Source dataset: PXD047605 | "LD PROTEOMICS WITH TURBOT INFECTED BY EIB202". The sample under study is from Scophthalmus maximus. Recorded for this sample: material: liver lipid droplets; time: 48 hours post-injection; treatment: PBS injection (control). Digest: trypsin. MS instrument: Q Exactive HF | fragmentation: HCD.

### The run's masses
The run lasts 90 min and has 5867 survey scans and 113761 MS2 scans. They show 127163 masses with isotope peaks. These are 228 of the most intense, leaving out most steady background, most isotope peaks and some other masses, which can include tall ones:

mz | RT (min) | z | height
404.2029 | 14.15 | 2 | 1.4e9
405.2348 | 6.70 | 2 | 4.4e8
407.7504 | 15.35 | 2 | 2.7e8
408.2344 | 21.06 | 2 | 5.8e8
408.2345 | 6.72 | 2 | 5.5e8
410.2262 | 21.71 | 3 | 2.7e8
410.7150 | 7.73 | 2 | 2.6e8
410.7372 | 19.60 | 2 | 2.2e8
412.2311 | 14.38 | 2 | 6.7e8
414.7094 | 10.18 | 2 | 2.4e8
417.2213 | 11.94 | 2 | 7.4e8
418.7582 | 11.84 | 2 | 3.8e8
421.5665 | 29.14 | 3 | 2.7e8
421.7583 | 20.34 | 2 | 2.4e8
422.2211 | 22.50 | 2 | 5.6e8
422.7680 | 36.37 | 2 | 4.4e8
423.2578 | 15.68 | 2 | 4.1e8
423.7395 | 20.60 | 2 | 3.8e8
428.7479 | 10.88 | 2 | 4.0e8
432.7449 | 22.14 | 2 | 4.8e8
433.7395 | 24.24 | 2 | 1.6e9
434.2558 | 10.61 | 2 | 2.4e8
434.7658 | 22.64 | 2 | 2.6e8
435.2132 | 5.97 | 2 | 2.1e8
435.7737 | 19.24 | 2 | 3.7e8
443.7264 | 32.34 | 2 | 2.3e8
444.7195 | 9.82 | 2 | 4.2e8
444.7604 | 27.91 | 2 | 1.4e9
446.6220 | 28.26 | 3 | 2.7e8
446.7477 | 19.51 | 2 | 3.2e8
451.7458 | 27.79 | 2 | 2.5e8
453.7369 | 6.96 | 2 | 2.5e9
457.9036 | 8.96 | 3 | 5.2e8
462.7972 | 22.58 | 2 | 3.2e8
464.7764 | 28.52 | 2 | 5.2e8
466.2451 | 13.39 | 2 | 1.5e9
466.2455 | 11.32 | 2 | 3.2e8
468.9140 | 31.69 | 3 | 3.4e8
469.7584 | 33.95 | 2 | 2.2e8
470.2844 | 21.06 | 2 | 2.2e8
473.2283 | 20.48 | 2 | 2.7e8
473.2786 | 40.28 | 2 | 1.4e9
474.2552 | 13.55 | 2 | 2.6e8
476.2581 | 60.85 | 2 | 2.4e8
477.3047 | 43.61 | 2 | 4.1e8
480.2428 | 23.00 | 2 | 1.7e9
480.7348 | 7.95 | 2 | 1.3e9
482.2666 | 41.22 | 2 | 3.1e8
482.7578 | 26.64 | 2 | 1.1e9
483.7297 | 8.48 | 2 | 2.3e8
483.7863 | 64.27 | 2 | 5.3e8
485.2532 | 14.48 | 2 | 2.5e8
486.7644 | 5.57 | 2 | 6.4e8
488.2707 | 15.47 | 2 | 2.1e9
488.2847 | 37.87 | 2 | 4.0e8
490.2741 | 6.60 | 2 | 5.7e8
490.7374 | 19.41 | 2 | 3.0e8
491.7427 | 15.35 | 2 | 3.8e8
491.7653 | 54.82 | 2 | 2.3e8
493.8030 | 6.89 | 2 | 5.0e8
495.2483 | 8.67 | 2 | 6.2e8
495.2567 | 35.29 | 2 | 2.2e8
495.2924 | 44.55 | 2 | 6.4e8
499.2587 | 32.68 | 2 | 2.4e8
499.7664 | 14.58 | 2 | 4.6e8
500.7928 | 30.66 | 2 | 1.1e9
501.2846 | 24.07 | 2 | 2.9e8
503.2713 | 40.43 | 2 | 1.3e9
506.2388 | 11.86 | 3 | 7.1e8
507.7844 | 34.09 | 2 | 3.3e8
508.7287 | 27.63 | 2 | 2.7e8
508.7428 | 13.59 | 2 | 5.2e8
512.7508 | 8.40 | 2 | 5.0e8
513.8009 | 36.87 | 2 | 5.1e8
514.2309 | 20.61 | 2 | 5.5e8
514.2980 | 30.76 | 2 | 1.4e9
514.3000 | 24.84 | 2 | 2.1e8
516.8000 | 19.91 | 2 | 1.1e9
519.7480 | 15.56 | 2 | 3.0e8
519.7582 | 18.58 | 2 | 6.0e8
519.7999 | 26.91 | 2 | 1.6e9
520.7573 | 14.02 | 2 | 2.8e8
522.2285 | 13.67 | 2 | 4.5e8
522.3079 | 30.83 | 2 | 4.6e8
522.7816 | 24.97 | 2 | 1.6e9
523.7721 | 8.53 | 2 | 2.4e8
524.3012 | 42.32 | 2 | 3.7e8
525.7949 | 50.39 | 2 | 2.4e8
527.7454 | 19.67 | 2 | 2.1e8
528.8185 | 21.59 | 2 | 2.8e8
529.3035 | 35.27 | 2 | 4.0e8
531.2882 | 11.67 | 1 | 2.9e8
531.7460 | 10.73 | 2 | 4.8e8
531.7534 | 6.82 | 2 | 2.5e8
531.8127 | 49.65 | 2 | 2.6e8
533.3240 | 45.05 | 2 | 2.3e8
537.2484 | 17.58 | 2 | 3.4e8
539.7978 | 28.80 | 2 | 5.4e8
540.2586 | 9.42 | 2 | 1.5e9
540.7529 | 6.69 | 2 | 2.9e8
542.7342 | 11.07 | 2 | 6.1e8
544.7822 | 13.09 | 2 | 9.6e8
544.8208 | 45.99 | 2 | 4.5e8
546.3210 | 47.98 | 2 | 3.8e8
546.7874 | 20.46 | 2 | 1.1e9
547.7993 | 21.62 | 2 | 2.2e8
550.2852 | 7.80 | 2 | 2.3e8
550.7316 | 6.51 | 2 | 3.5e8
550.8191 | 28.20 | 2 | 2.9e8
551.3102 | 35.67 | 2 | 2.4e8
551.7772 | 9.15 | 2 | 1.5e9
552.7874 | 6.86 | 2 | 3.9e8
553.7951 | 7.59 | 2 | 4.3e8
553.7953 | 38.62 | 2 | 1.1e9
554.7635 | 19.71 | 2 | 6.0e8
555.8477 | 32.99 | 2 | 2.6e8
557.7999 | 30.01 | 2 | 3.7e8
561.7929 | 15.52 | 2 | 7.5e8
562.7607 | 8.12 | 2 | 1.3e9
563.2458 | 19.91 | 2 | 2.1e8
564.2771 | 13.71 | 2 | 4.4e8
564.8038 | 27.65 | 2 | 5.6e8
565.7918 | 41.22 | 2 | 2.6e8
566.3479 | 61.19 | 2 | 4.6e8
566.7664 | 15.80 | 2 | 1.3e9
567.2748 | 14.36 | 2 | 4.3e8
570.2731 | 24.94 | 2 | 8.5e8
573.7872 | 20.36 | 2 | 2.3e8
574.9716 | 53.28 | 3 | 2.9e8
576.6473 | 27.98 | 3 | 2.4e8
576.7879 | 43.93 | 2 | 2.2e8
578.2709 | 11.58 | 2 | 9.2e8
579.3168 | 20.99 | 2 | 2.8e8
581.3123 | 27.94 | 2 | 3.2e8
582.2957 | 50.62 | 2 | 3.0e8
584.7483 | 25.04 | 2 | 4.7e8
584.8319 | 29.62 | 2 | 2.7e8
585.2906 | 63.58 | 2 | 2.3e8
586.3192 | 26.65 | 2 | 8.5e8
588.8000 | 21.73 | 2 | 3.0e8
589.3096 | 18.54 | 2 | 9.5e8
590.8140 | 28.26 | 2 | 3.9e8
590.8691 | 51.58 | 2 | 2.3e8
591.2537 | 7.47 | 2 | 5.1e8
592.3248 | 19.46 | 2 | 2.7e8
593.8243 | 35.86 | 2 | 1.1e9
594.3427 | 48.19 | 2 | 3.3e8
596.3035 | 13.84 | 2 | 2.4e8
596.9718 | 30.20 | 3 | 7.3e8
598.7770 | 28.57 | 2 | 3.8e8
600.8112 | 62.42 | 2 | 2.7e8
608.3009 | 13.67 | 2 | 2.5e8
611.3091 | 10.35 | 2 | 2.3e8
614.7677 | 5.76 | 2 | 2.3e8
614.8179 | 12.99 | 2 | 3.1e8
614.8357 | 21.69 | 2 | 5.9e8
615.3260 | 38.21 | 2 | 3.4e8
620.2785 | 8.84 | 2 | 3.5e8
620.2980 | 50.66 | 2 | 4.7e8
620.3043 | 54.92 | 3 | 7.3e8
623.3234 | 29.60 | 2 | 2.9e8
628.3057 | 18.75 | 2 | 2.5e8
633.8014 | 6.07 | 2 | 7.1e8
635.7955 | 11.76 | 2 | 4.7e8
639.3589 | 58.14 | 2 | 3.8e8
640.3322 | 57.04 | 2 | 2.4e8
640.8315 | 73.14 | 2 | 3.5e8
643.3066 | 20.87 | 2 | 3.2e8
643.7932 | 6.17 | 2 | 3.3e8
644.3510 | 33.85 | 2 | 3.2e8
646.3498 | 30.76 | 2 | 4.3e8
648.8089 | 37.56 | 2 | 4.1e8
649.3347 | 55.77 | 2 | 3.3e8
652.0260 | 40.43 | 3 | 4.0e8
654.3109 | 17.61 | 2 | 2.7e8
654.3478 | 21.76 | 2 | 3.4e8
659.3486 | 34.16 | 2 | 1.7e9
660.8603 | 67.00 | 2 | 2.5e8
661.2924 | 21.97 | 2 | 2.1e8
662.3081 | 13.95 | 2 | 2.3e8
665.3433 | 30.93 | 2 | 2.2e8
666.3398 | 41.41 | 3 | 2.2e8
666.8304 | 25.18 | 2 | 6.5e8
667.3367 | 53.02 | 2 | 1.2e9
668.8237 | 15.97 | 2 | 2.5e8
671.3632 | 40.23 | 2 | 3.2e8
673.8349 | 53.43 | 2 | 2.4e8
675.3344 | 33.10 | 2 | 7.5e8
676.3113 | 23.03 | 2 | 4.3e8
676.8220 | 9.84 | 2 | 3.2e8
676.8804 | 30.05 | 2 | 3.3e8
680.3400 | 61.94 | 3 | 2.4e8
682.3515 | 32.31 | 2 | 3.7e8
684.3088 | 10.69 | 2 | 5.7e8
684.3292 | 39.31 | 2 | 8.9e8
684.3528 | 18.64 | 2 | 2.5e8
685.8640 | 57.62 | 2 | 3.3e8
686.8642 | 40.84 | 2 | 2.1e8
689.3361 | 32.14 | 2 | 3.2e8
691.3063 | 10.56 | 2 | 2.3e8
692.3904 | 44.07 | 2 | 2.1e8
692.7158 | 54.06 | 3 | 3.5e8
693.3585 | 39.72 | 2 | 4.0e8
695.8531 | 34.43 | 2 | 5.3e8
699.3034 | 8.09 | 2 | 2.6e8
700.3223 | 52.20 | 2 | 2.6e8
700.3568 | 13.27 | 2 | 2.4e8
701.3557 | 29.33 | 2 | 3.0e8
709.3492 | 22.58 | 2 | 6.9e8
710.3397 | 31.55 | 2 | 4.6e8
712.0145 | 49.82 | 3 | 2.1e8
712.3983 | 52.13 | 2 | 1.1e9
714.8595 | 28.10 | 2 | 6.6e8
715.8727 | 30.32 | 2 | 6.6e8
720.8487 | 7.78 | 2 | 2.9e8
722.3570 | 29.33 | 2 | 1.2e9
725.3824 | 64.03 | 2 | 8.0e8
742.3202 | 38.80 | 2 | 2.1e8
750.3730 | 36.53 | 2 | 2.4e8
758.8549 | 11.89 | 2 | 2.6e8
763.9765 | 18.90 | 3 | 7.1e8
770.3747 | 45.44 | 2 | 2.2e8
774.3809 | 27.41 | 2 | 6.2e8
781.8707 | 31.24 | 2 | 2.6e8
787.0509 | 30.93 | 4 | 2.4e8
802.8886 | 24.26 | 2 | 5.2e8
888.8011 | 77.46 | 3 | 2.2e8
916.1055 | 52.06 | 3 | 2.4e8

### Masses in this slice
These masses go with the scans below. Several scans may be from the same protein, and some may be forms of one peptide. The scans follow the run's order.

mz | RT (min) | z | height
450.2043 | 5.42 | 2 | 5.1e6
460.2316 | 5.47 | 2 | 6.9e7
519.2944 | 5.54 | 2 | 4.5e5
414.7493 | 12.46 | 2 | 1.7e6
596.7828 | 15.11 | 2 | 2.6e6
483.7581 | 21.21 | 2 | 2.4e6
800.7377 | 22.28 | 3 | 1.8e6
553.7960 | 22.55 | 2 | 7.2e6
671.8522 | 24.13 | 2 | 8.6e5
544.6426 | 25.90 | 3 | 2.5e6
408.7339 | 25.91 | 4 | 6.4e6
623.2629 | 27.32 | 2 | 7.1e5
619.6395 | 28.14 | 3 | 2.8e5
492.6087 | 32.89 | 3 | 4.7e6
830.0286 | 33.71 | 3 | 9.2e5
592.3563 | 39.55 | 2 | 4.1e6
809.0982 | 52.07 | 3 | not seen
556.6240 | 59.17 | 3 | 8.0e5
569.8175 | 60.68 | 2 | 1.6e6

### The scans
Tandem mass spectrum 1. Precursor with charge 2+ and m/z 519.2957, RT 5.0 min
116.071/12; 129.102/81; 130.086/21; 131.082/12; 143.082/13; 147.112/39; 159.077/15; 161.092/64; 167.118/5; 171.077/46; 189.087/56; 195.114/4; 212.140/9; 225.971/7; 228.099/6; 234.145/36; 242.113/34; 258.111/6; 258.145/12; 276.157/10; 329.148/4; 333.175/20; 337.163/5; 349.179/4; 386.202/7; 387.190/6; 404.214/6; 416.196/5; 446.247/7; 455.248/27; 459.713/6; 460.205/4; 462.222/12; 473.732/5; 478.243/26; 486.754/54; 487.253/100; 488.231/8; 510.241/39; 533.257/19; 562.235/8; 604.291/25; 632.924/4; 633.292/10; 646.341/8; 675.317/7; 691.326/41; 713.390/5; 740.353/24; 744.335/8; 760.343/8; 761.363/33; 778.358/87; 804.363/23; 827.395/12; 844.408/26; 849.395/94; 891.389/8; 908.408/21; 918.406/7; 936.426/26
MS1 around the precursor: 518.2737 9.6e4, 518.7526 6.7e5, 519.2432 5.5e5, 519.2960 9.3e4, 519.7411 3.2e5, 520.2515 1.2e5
Call: no peptide assigned
Seems to contain ions of: TSASSAAEGEK, 2+, precursor 519.24. Ions: 147.112 y1+, 189.087 b2+, 276.157 y2+, 333.175 y3+, 462.222 y4+, 533.257 y5+, 604.291 y6+, 691.326 y7+, 778.358 y8+, 849.395 y9+, 936.426 y10+

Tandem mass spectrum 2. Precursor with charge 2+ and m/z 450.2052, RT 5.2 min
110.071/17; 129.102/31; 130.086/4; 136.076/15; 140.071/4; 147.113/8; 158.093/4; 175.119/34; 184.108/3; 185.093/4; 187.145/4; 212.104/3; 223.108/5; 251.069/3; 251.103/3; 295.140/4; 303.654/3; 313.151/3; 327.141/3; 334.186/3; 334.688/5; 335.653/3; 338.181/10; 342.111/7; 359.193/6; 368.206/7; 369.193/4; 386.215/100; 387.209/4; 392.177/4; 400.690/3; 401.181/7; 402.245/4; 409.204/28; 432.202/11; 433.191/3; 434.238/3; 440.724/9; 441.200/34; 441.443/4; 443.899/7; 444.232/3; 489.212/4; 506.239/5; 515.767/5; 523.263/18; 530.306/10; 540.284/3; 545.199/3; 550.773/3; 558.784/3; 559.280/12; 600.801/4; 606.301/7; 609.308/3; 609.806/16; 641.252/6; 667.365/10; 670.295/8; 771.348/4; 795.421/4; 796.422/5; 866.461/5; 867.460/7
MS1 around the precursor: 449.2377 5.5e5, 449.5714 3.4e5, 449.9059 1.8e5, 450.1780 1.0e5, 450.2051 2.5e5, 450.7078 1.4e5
Call: QTM(+15.99)NAYR, 99%
Source protein: BOS complex subunit NCLN (ncln, A0A2U9C2T1)
Ion assignments: 136.076 immonium Y, 158.093 y1-NH3+, 175.119 y1+, 212.104 b2-H2O+, 303.654 y5-CH4SO++, 313.151 b3-CH4SO+, 327.141 y5-NH3++, 335.653 y5++, 338.181 y2+, 441.200 precursor-H2O++, 506.239 y4-NH3+, 523.263 y4+, 545.199 b5-NH3+, 606.301 y5-CH4SO+, 670.295 y5+, 771.348 y6+
Likely interfering peptide: KTSYAQHQQVR, 3+, precursor 449.24. Ions: 402.245 y3+, 530.306 y4+, 667.365 y5+, 795.421 y6+, 866.461 y7+

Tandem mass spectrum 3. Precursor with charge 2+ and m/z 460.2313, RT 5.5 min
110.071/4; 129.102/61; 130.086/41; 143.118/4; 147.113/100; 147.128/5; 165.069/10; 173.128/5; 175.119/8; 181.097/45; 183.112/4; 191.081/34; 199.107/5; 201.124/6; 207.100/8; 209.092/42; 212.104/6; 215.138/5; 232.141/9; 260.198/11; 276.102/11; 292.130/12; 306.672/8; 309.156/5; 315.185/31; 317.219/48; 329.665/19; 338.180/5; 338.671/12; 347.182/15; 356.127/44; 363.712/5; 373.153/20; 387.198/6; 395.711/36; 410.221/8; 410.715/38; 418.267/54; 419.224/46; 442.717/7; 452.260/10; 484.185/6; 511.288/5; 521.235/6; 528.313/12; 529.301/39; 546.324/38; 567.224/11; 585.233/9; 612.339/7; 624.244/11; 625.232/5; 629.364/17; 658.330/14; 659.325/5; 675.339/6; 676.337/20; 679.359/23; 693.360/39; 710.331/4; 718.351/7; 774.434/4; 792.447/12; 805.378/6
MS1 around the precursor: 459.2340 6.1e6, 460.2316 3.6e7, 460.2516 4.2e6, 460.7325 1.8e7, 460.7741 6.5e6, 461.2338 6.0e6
Call: no confident match

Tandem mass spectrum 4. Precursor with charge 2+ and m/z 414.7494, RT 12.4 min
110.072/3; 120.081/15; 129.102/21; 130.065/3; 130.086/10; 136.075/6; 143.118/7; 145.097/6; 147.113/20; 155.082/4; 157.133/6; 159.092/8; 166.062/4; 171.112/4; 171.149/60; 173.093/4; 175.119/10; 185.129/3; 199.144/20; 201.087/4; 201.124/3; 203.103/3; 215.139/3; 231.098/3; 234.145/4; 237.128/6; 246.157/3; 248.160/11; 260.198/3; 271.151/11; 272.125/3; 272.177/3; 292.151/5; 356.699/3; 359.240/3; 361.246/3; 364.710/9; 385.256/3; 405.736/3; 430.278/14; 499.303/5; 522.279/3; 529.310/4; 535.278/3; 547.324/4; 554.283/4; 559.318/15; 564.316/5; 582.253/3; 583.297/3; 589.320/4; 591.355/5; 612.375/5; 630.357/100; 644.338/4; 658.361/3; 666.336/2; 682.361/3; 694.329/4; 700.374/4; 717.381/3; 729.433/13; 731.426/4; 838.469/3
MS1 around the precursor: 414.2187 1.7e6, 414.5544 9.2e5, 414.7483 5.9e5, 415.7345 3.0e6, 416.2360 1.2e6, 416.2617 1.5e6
Call: VVAEALAR, 99%
Source protein: BOS complex subunit NCLN (ncln, A0A2U9C2T1)
Ion assignments: 143.118 internal VA-CO, 157.133 internal AL-CO, 171.112 internal VA, 171.149 a2+, 173.093 internal AE-CO, 175.119 y1+, 185.129 internal AL, 199.144 b2+, 201.087 internal AE, 246.157 y2+, 272.125 internal AEA, 356.699 y7-NH3++, 359.240 y3+, 430.278 y4+, 559.318 y5+, 630.357 y6+, 729.433 y7+

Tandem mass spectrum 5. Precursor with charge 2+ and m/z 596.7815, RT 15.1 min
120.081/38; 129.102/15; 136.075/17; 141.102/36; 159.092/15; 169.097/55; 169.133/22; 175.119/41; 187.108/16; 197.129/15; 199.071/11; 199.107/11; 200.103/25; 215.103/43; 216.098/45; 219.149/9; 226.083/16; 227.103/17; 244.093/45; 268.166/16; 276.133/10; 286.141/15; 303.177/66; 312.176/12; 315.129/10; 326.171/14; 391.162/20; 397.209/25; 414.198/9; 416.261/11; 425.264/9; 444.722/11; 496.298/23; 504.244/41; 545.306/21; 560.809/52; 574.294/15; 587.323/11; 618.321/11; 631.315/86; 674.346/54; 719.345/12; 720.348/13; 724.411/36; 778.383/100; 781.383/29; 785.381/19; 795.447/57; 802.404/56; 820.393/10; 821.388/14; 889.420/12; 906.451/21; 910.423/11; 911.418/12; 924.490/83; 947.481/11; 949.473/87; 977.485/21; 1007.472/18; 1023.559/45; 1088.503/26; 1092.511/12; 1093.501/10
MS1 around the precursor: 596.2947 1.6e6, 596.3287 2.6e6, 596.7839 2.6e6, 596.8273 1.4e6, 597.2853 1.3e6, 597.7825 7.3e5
Call: NEFQEEIQR, 99%
Source protein: Peptidase S1 domain-containing protein (F2P81_014002, A0A6A4SFK6)
Ion assignments: 120.081 immonium F, 175.119 y1+, 216.098 a2+, 226.083 b2-H2O+, 244.093 b2+, 303.177 y2+, 391.162 b3+, 416.261 y3+, 545.306 y4+, 674.346 y5+, 785.381 y6-NH3+, 802.404 y6+, 949.473 y7+
Likely interfering peptide: APVEAEVAIHR, 2+, precursor 596.33. Ions: 169.097 b2+, 268.166 b3+, 312.176 y2+, 397.209 b4+, 425.264 y3+, 496.298 y4+, 724.411 y6+, 795.447 y7+, 924.490 y8+, 1023.559 y9+

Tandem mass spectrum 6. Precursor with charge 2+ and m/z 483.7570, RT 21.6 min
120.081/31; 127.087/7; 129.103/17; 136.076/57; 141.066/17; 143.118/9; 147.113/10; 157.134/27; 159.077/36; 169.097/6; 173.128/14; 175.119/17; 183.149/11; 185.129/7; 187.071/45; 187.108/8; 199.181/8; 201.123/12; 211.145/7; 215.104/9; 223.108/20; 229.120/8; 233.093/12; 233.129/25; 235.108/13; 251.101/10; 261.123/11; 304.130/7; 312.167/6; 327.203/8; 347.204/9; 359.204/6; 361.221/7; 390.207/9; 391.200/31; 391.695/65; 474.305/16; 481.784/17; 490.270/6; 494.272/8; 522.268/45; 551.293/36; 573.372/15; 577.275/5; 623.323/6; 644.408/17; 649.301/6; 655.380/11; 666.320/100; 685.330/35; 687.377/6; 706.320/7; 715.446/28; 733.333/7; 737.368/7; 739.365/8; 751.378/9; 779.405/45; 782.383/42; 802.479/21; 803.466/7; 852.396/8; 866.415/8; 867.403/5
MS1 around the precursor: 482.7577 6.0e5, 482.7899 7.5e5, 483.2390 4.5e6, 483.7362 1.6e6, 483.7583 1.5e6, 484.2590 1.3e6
Call: ALPYYSPR, 85%; or none of these, 15%
Source protein: Trafficking protein particle complex subunit (trappc1, A0A2U9B0K0)
Ion assignments: 136.076 immonium Y, 157.134 a2+, 175.119 y1+, 185.129 b2+, 359.204 y3+, 391.695 y6++, 522.268 y4+, 685.330 y5+, 782.383 y6+
Likely interfering peptide: YSAAVLVSR, 2+, precursor 483.27. Ions: 251.101 b2+, 361.221 y3+, 474.305 y4+, 573.372 y5+, 644.408 y6+, 715.446 y7+, 802.479 y8+

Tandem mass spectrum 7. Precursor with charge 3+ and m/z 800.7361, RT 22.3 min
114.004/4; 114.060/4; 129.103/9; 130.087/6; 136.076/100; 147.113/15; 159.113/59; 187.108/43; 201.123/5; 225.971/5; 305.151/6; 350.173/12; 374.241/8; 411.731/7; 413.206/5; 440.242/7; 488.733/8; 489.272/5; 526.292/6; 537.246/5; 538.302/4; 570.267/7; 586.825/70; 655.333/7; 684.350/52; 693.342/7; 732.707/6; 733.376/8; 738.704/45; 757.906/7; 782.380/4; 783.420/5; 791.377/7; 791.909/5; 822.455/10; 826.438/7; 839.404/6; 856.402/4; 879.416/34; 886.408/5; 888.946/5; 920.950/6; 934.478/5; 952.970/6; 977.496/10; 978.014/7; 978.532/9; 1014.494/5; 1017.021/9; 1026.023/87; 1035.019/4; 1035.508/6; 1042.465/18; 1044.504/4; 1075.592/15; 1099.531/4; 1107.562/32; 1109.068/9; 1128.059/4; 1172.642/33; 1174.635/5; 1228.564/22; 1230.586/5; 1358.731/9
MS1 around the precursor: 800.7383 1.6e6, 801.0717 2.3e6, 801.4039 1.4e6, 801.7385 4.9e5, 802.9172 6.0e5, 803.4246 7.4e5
Call: SVYPSSQHGVGEPPVGPHVDVQK, 99%
Source protein: BOS complex subunit NCLN (ncln, A0A2U9C2T1)
Ion assignments: 129.103 y1-H2O+, 130.087 y1-NH3+, 136.076 immonium Y, 147.113 y1+, 159.113 a2+, 187.108 b2+, 350.173 b3+, 374.241 y3+, 411.731 y7++, 440.242 y8++, 489.272 y4+, 537.246 internal PSSQH, 538.302 y10++, 586.825 y11++, 684.350 y20+++, 738.704 y21+++, 757.906 y15++, 822.455 y7+, 826.438 y16++, 886.408 b8+, 977.496 y19++, 978.532 y9+, 1017.021 y20-H2O++, 1026.023 y20++, 1075.592 y10+, 1099.531 b11+, 1107.562 y21++, 1172.642 y11+, 1228.564 b12+, 1358.731 y13+

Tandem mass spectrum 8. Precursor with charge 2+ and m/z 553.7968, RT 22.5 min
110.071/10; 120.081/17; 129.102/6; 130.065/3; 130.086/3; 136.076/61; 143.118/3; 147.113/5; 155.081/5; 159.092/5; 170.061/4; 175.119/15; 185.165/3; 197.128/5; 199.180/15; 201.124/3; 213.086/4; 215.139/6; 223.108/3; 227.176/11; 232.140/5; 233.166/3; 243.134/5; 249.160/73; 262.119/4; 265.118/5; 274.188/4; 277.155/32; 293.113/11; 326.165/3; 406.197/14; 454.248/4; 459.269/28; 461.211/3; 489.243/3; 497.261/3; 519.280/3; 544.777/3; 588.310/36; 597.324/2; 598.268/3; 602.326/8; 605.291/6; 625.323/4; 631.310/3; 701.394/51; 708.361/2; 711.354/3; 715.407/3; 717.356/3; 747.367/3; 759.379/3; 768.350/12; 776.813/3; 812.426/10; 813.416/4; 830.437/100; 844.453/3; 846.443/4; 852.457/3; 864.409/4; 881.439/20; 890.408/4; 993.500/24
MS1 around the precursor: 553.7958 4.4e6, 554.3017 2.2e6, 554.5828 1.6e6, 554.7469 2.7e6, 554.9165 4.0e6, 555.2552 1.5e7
Call: LYELEGQVR, 99%
Source protein: Peptidase S1 domain-containing protein (F2P81_014002, A0A6A4SFK6)
Ion assignments: 136.076 immonium Y, 175.119 y1+, 215.139 internal EL-CO, 243.134 internal EL, 249.160 a2+, 265.118 internal YE-CO, 274.188 y2+, 277.155 b2+, 293.113 internal YE, 406.197 b3+, 459.269 y4+, 519.280 b4+, 588.310 y5+, 701.394 y6+, 812.426 y7-H2O+, 813.416 y7-NH3+, 830.437 y7+, 993.500 y8+
Likely interfering peptide: FNEILAENR, 2+, precursor 553.29. Ions: 262.119 b2+, 489.243 y4+, 602.326 y5+, 715.407 y6+, 844.453 y7+

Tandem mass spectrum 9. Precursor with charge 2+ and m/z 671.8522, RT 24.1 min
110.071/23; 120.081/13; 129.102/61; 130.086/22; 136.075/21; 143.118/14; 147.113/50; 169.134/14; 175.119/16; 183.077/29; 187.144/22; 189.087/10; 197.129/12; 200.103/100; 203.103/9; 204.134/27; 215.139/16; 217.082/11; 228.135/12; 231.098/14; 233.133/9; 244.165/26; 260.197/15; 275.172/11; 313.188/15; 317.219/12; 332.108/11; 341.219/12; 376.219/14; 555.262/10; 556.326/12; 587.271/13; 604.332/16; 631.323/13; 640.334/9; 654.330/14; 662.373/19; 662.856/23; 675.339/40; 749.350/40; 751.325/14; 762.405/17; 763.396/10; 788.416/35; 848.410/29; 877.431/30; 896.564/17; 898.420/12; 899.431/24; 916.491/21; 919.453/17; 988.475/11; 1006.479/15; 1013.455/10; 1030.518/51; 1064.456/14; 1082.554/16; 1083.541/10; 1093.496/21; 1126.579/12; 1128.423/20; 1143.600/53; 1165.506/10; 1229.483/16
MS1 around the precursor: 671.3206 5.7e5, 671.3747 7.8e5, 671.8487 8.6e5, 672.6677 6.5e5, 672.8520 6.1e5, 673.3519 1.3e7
Call: AQLNQLNDELGK, 99%
Source protein: Peptidase S1 domain-containing protein (F2P81_014002, A0A6A4SFK6)
Ion assignments: 129.102 y1-H2O+, 130.086 y1-NH3+, 147.113 y1+, 183.077 b2-NH3+, 200.103 b2+, 204.134 y2+, 313.188 b3+, 317.219 y3+, 675.339 y6+, 788.416 y7+, 1030.518 y9+, 1126.579 y10-NH3+, 1143.600 y10+

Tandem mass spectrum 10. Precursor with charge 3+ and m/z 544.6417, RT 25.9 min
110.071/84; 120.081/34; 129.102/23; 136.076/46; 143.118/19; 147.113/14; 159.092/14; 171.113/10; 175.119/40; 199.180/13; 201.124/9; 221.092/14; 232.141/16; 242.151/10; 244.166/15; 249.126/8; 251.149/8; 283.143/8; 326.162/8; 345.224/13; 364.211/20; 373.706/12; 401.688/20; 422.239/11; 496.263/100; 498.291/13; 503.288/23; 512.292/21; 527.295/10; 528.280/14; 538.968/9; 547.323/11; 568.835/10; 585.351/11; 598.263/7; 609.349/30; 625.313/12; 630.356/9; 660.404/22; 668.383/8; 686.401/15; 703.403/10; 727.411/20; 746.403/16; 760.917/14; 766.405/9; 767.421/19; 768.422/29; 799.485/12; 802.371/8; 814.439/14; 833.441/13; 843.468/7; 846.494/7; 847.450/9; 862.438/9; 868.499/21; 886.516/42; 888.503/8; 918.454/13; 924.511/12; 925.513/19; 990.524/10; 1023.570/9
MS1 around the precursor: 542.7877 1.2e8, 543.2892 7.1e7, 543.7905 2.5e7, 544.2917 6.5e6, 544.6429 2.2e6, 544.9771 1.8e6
Call: RLPAFTLSHLPSHR, 99%
Source protein: BOS complex subunit NCLN (ncln, A0A2U9C2T1)
Ion assignments: 110.071 immonium H, 120.081 immonium F, 175.119 y1+, 201.124 internal LS, 249.126 internal FT, 251.149 internal HL, 373.706 y6++, 496.263 y4+, 503.288 b9-H2O++, 512.292 b9++, 538.968 precursor-NH3+++, 568.835 b10++, 585.351 b5+, 609.349 y5+, 668.383 b6-H2O+, 686.401 b6+, 746.403 y6+, 799.485 b7+, 833.441 y7+, 868.499 b8-H2O+, 886.516 b8+, 1023.570 b9+

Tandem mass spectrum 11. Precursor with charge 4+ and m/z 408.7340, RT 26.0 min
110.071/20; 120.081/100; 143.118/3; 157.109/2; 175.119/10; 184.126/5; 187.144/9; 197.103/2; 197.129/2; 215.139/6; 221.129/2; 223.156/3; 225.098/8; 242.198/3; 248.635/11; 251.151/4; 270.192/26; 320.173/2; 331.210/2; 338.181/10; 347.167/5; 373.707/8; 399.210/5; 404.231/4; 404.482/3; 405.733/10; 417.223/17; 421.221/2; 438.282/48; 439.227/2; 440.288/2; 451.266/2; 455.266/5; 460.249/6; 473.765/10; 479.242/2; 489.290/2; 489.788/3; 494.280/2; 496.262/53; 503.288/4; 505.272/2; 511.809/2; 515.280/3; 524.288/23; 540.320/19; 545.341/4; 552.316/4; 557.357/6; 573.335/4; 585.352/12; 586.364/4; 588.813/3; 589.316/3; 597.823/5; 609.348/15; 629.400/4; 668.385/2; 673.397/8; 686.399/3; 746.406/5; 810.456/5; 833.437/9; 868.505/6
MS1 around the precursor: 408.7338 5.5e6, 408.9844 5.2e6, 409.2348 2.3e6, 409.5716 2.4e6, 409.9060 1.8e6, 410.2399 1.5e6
Same neutral mass as scan 10, in a different charge state and at about the same time. The peaks in common include that scan's b5+, b6+, y1+, y4+, y5+, y6+, y6++ and y7+.
Call: RLPAFTLSHLPSHR, 99%
Source protein: BOS complex subunit NCLN (ncln, A0A2U9C2T1)
Ion assignments: 110.071 immonium H, 120.081 immonium F, 157.109 y1-H2O+, 175.119 y1+, 184.126 b3++, 187.144 internal TL-CO, 197.103 internal SH-CO, 197.129 internal TL-H2O, 215.139 internal TL, 223.156 internal HL-CO, 225.098 internal SH, 242.198 a2+, 248.635 y4++, 251.151 internal HL, 270.192 b2+, 320.173 internal LSH-H2O, 338.181 internal LSH, 373.707 y6++, 399.210 y3+, 404.231 precursor-H2O++++, 404.482 precursor-H2O++++ 13C, 417.223 y7++, 438.282 b4+, 439.227 internal TLSH, 451.266 internal LSHL, 473.765 y8++, 496.262 y4+, 503.288 b9-H2O++, 515.280 y9-H2O++, 524.288 y9++, 557.357 a5+, 585.352 b5+, 588.813 y10-H2O++, 589.316 y10-H2O++ 13C, 597.823 y10++, 609.348 y5+, 668.385 b6-H2O+, 686.399 b6+, 746.406 y6+, 833.437 y7+, 868.505 b8-H2O+
Likely interfering peptide: FGIVHQTLGVR, 3+, precursor 409.57. Ions: 331.210 y3+, 545.341 y5+, 673.397 y6+, 810.456 y7+

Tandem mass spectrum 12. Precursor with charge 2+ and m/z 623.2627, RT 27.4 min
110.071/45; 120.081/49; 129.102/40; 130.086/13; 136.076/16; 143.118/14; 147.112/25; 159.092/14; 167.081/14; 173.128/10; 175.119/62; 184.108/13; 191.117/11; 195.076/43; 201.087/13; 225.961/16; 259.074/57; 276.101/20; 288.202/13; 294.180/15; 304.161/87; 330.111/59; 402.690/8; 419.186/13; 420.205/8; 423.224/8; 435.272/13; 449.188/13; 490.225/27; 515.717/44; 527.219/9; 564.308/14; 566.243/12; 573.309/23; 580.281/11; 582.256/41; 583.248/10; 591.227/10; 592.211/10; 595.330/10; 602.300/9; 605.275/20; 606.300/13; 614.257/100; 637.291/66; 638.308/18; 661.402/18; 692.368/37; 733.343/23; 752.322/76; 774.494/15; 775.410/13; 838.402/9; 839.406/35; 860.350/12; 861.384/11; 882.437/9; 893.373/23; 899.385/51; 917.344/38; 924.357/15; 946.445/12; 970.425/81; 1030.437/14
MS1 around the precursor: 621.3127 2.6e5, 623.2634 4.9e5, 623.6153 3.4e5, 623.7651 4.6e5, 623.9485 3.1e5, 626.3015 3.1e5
Call: QM(+15.99)AFDFADER, 99%
Source protein: Uncharacterized protein (F2P81_000605, A0A6A4TY45)
Ion assignments: 120.081 immonium F, 175.119 y1+, 259.074 b2-NH3+, 276.101 b2+, 304.161 y2+, 330.111 b3-NH3+, 419.186 y3+, 490.225 y4+, 591.227 b5-H2O+, 592.211 b5-NH3+, 614.257 precursor-H2O++, 637.291 y5+, 752.322 y6+, 899.385 y7+, 924.357 b8-H2O+, 970.425 y8+
Likely interfering peptide: KEEDGDDAGLM(+15.99)QEFIR, 3+, precursor 623.62. Ions: 288.202 y2+, 435.272 y3+, 692.368 y5+, 839.406 y6+, 917.344 b9+, 1030.437 b10+

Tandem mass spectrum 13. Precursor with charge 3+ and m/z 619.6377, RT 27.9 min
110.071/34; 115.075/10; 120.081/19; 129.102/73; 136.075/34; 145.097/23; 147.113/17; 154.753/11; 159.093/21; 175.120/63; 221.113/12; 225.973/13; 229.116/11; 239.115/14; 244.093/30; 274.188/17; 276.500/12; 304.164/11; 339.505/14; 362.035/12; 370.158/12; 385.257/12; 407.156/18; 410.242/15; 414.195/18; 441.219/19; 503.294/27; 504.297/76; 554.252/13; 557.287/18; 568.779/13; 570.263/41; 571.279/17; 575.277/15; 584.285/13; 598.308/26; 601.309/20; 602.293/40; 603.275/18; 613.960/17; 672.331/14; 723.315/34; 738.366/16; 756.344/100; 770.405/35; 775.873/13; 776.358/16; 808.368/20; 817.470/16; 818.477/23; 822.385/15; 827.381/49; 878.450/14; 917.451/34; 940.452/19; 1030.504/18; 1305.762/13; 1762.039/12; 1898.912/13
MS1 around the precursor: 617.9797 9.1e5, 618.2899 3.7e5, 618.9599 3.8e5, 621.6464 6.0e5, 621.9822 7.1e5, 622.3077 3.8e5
Call: KINLADDM(+15.99)LAWEHER, 99%
Source protein: BOS complex subunit NCLN (ncln, A0A2U9C2T1)
Ion assignments: 110.071 immonium H, 159.093 immonium W, 175.120 y1+, 221.113 y3++, 304.164 y2+, 370.158 y5-NH3++, 414.195 y6++, 441.219 y3+, 570.263 y4+, 598.308 precursor-CH4SO+++, 613.960 precursor-NH3+++, 756.344 y5+, 770.405 b7+, 808.368 y13++, 827.381 y6+, 917.451 b8+, 940.452 y7+, 1030.504 b9+

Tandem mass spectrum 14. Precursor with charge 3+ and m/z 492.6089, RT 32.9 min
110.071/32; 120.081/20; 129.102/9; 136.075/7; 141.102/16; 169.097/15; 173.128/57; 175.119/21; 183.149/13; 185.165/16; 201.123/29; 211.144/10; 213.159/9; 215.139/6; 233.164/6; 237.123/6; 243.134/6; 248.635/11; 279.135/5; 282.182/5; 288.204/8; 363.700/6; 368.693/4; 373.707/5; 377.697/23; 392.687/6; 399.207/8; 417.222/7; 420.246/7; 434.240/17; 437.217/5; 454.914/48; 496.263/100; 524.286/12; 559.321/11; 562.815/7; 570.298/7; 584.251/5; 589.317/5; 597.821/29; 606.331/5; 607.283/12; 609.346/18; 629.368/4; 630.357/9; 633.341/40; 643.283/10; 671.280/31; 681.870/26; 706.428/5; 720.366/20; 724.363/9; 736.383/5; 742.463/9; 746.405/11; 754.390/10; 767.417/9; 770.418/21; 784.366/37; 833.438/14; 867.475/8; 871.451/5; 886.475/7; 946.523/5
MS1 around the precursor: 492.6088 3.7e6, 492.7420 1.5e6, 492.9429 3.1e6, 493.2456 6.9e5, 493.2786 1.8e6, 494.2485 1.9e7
Relative to scan 10, this peptide measures about 156.10 Da lighter. The peaks in common include scan 10's y1+, y4+, y5+, y6+, y6++ and y7+. Shifted by that mass, divided by the ion's charge: scan 10's b9+ to 867.475 (b8+ here), b9++ to 434.240 (b8++ here).
Call: LPAFTLSHLPSHR, 99%
Source protein: BOS complex subunit NCLN (ncln, A0A2U9C2T1)
Ion assignments: 110.071 immonium H, 120.081 immonium F, 141.102 internal PA-CO, 169.097 internal PA, 173.128 internal LS-CO, 175.119 y1+, 183.149 a2+, 201.123 internal LS, 211.144 b2+, 215.139 internal TL, 248.635 y4++, 282.182 b3+, 373.707 y6++, 399.207 y3+, 417.222 y7++, 434.240 b8++, 454.914 y12+++, 496.263 y4+, 524.286 y9++, 597.821 y10++, 609.346 y5+, 633.341 y11++, 681.870 y12++, 746.405 y6+, 833.438 y7+, 867.475 b8+, 946.523 y8+

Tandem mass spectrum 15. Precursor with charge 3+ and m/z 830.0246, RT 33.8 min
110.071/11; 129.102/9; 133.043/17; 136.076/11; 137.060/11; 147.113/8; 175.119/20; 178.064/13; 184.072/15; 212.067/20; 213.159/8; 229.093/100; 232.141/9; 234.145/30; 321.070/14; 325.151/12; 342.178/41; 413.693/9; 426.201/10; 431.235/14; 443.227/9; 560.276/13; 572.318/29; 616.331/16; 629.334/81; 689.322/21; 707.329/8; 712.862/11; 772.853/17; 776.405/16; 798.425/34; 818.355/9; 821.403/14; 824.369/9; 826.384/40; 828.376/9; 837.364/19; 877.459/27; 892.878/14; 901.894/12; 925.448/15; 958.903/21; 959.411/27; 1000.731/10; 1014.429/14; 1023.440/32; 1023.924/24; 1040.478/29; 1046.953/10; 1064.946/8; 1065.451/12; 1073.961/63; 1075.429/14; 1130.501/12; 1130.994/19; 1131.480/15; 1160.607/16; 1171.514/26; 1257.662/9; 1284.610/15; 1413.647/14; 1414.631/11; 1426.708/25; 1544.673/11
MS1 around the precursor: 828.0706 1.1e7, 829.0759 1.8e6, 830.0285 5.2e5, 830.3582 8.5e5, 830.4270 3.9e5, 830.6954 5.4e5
Call: NNLTEDQEMELMDVHEEGAQR, 90%
Source protein: Peptidase S1 domain-containing protein (F2P81_014002, A0A6A4SFK6)
Ion assignments: 110.071 immonium H, 175.119 y1+, 212.067 b2-NH3+, 229.093 b2+, 325.151 b3-NH3+, 342.178 b3+, 413.693 y7++, 426.201 b4-NH3+, 431.235 y4+, 443.227 b4+, 560.276 y5+, 689.322 y6+, 707.329 y12++, 772.853 y13++, 824.369 precursor-NH3+++, 826.384 y7+, 828.376 y14-H2O++, 837.364 y14++, 892.878 y15-NH3++, 925.448 y8+, 958.903 y16++, 959.411 y16++ 13C, 1014.429 y17-H2O++, 1023.440 y17++, 1040.478 y9+, 1064.946 y18-H2O++, 1065.451 y18-NH3++, 1073.961 y18++, 1075.429 b9+, 1130.501 y19++, 1130.994 y19++ 13C, 1171.514 y10+, 1284.610 y11+, 1413.647 y12+, 1544.673 y13+

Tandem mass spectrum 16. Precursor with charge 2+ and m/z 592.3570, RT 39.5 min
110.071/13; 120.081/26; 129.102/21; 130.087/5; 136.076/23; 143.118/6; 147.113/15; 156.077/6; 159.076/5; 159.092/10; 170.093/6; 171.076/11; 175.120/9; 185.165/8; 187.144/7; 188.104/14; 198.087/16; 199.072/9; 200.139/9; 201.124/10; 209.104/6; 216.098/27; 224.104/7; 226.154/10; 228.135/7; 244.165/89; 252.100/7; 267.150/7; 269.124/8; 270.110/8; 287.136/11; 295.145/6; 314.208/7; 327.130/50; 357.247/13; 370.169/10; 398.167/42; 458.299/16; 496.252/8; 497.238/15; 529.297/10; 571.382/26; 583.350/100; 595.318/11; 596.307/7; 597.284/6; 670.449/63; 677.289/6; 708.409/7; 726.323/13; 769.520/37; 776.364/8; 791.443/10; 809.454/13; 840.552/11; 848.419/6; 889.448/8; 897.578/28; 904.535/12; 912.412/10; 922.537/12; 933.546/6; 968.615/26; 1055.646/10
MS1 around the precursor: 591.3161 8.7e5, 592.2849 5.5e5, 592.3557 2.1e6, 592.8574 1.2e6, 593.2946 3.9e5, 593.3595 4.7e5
Call: QSAGAVVITLPK, 99%
Source protein: BOS complex subunit NCLN (ncln, A0A2U9C2T1)
Ion assignments: 129.102 y1-H2O+, 130.087 y1-NH3+, 147.113 y1+, 159.076 internal SA, 188.104 a2+, 198.087 b2-H2O+, 199.072 b2-NH3+, 216.098 b2+, 226.154 y2-H2O+, 228.135 internal GAV, 244.165 y2+, 269.124 b3-H2O+, 270.110 b3-NH3+, 287.136 b3+, 314.208 internal VIT, 327.130 b4-NH3+, 357.247 y3+, 398.167 b5-NH3+, 458.299 y4+, 496.252 b6-H2O+, 497.238 b6-NH3+, 571.382 y5+, 583.350 precursor-H2O++, 595.318 b7-H2O+, 596.307 b7-NH3+, 670.449 y6+, 708.409 b8-H2O+, 769.520 y7+, 809.454 b9-H2O+, 840.552 y8+, 897.578 y9+, 922.537 b10-H2O+, 968.615 y10+, 1055.646 y11+

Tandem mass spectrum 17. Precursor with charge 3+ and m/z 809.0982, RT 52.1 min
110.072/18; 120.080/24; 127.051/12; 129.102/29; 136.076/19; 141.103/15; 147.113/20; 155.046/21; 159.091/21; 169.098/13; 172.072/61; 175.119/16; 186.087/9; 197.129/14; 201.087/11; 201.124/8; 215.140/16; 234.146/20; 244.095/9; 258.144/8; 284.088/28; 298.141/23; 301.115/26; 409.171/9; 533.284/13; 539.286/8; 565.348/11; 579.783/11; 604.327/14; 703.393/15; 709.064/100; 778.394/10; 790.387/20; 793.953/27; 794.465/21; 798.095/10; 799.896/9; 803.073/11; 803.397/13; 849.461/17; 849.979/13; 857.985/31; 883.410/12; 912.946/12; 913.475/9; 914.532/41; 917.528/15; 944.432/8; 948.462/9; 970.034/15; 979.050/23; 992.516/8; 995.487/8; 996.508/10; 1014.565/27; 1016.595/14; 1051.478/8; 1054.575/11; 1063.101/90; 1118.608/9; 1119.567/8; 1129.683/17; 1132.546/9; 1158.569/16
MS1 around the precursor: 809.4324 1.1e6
Call: GNEPAELQTNEIIVDKVELVSK, 99%
Source protein: Peptidase S1 domain-containing protein (F2P81_014002, A0A6A4SFK6)
Ion assignments: 129.102 y1-H2O+, 141.103 internal PA-CO, 147.113 y1+, 155.046 b2-NH3+, 169.098 internal PA, 172.072 b2+, 201.087 internal AE, 215.140 y4-NH3++, 234.146 y2+, 244.095 internal NE, 284.088 b3-NH3+, 298.141 internal EPA, 301.115 b3+, 539.286 internal PAELQ, 565.348 y10++, 709.064 y19+++, 793.953 y14++, 849.461 y15-NH3++, 857.985 y15++, 914.532 y16++, 917.528 y8+, 970.034 y17-H2O++, 979.050 y17++, 1014.565 y18++, 1016.595 y9+, 1054.575 y19-NH3++, 1063.101 y19++, 1118.608 y20-H2O++, 1129.683 y10+

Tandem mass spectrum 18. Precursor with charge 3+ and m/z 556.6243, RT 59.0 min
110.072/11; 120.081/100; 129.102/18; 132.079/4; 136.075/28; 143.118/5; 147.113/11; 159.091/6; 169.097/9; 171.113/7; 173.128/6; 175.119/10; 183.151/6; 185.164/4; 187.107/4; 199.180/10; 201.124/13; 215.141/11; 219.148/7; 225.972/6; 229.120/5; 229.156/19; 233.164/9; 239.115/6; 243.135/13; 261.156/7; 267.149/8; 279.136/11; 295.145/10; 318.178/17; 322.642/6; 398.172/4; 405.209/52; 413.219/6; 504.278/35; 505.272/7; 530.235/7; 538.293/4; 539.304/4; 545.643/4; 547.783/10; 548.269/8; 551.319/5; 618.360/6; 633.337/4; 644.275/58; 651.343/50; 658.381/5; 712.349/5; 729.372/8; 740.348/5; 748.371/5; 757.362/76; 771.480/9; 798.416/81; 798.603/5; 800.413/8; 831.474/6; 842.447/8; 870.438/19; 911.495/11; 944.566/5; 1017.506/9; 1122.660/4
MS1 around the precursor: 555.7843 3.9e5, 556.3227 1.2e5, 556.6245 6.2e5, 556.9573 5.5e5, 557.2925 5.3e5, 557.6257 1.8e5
Call: THAGYNLLFFVSGGGK, 99%
Source protein: BOS complex subunit NCLN (ncln, A0A2U9C2T1)
Ion assignments: 110.072 immonium H, 120.081 immonium F, 129.102 y1-H2O+, 136.075 immonium Y, 147.113 y1+, 187.107 y2-NH3+, 239.115 b2+, 261.156 y3+, 267.149 internal FF-CO, 295.145 internal FF, 318.178 y4+, 322.642 b6++, 405.209 y5+, 504.278 y6+, 530.235 b5+, 633.337 y7-H2O+, 644.275 b6+, 651.343 y7+, 729.372 a7+, 740.348 b7-NH3+, 757.362 b7+, 798.416 y8+, 842.447 a8+, 870.438 b8+, 911.495 y9+, 1017.506 b9+

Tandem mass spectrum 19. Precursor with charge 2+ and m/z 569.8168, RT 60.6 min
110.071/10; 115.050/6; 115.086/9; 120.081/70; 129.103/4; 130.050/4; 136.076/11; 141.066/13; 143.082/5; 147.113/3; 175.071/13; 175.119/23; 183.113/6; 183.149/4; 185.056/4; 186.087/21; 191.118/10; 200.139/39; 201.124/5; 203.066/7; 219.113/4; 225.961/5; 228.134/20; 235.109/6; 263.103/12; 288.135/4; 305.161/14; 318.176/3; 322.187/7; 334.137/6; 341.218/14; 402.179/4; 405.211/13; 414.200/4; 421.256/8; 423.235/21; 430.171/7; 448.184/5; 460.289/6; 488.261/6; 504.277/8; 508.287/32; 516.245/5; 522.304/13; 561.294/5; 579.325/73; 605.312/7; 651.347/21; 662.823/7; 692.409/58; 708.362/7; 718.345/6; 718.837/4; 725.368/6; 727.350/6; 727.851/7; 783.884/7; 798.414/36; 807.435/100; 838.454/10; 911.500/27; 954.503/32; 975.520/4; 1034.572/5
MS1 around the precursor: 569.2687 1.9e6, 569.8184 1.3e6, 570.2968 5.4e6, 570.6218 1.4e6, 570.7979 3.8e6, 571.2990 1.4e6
Compared with scan 18, the neutral mass is about 529.23 Da lighter. Shared peaks include that scan's y1+, y4+, y5+, y6+, y7+, y8+ and y9+. Shifted by that mass: that scan's b7+ to 228.134 (b2+ here).
Call: NLLFFVSGGGK, 99%
Source protein: BOS complex subunit NCLN (ncln, A0A2U9C2T1)
Ion assignments: 120.081 immonium F, 129.103 y1-H2O+, 147.113 y1+, 200.139 a2+, 228.134 b2+, 318.176 y4+, 341.218 b3+, 405.211 y5+, 504.277 y6+, 651.347 y7+, 798.414 y8+, 911.500 y9+

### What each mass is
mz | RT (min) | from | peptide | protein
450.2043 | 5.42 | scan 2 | QTM(+15.99)NAYR | ncln
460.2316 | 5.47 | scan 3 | unassigned | -
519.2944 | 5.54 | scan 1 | unassigned | -
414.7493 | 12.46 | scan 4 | VVAEALAR | ncln
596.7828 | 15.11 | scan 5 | NEFQEEIQR | Peptidase S1 domain-containing protein (A0A6A4SFK6)
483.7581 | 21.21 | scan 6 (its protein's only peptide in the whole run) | ALPYYSPR | trappc1 (rests on one peptide)
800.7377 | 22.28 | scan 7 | SVYPSSQHGVGEPPVGPHVDVQK | ncln
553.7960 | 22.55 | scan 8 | LYELEGQVR | Peptidase S1 domain-containing protein (A0A6A4SFK6)
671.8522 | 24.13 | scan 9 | AQLNQLNDELGK | Peptidase S1 domain-containing protein (A0A6A4SFK6)
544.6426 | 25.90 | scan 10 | RLPAFTLSHLPSHR | ncln
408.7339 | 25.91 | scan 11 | RLPAFTLSHLPSHR | ncln
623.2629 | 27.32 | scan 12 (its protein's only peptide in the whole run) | QM(+15.99)AFDFADER | Uncharacterized protein (A0A6A4TY45) (rests on one peptide)
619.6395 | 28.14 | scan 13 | KINLADDM(+15.99)LAWEHER | ncln
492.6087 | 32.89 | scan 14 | LPAFTLSHLPSHR | ncln
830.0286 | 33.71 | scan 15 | NNLTEDQEMELMDVHEEGAQR | Peptidase S1 domain-containing protein (A0A6A4SFK6)
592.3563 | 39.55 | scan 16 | QSAGAVVITLPK | ncln
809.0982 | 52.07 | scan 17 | GNEPAELQTNEIIVDKVELVSK | Peptidase S1 domain-containing protein (A0A6A4SFK6)
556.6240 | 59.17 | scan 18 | THAGYNLLFFVSGGGK | ncln
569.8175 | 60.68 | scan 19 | NLLFFVSGGGK | ncln

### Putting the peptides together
- Scans 2, 4, 7, 10, 11, 13, 14, 16, 18 and 19: 9 peptides of BOS complex subunit NCLN (ncln, A0A2U9C2T1). These scans cover residues 100-111, 261-276, 357-371, 376-389, 401-423, 430-437 and 524-530 of its 576 residues.
- Scans 5, 8, 9, 15 and 17: 5 peptides of Peptidase S1 domain-containing protein (F2P81_014002, A0A6A4SFK6). These scans cover residues 720-728, 742-750, 796-807, 918-939 and 976-996 of its 1302 residues.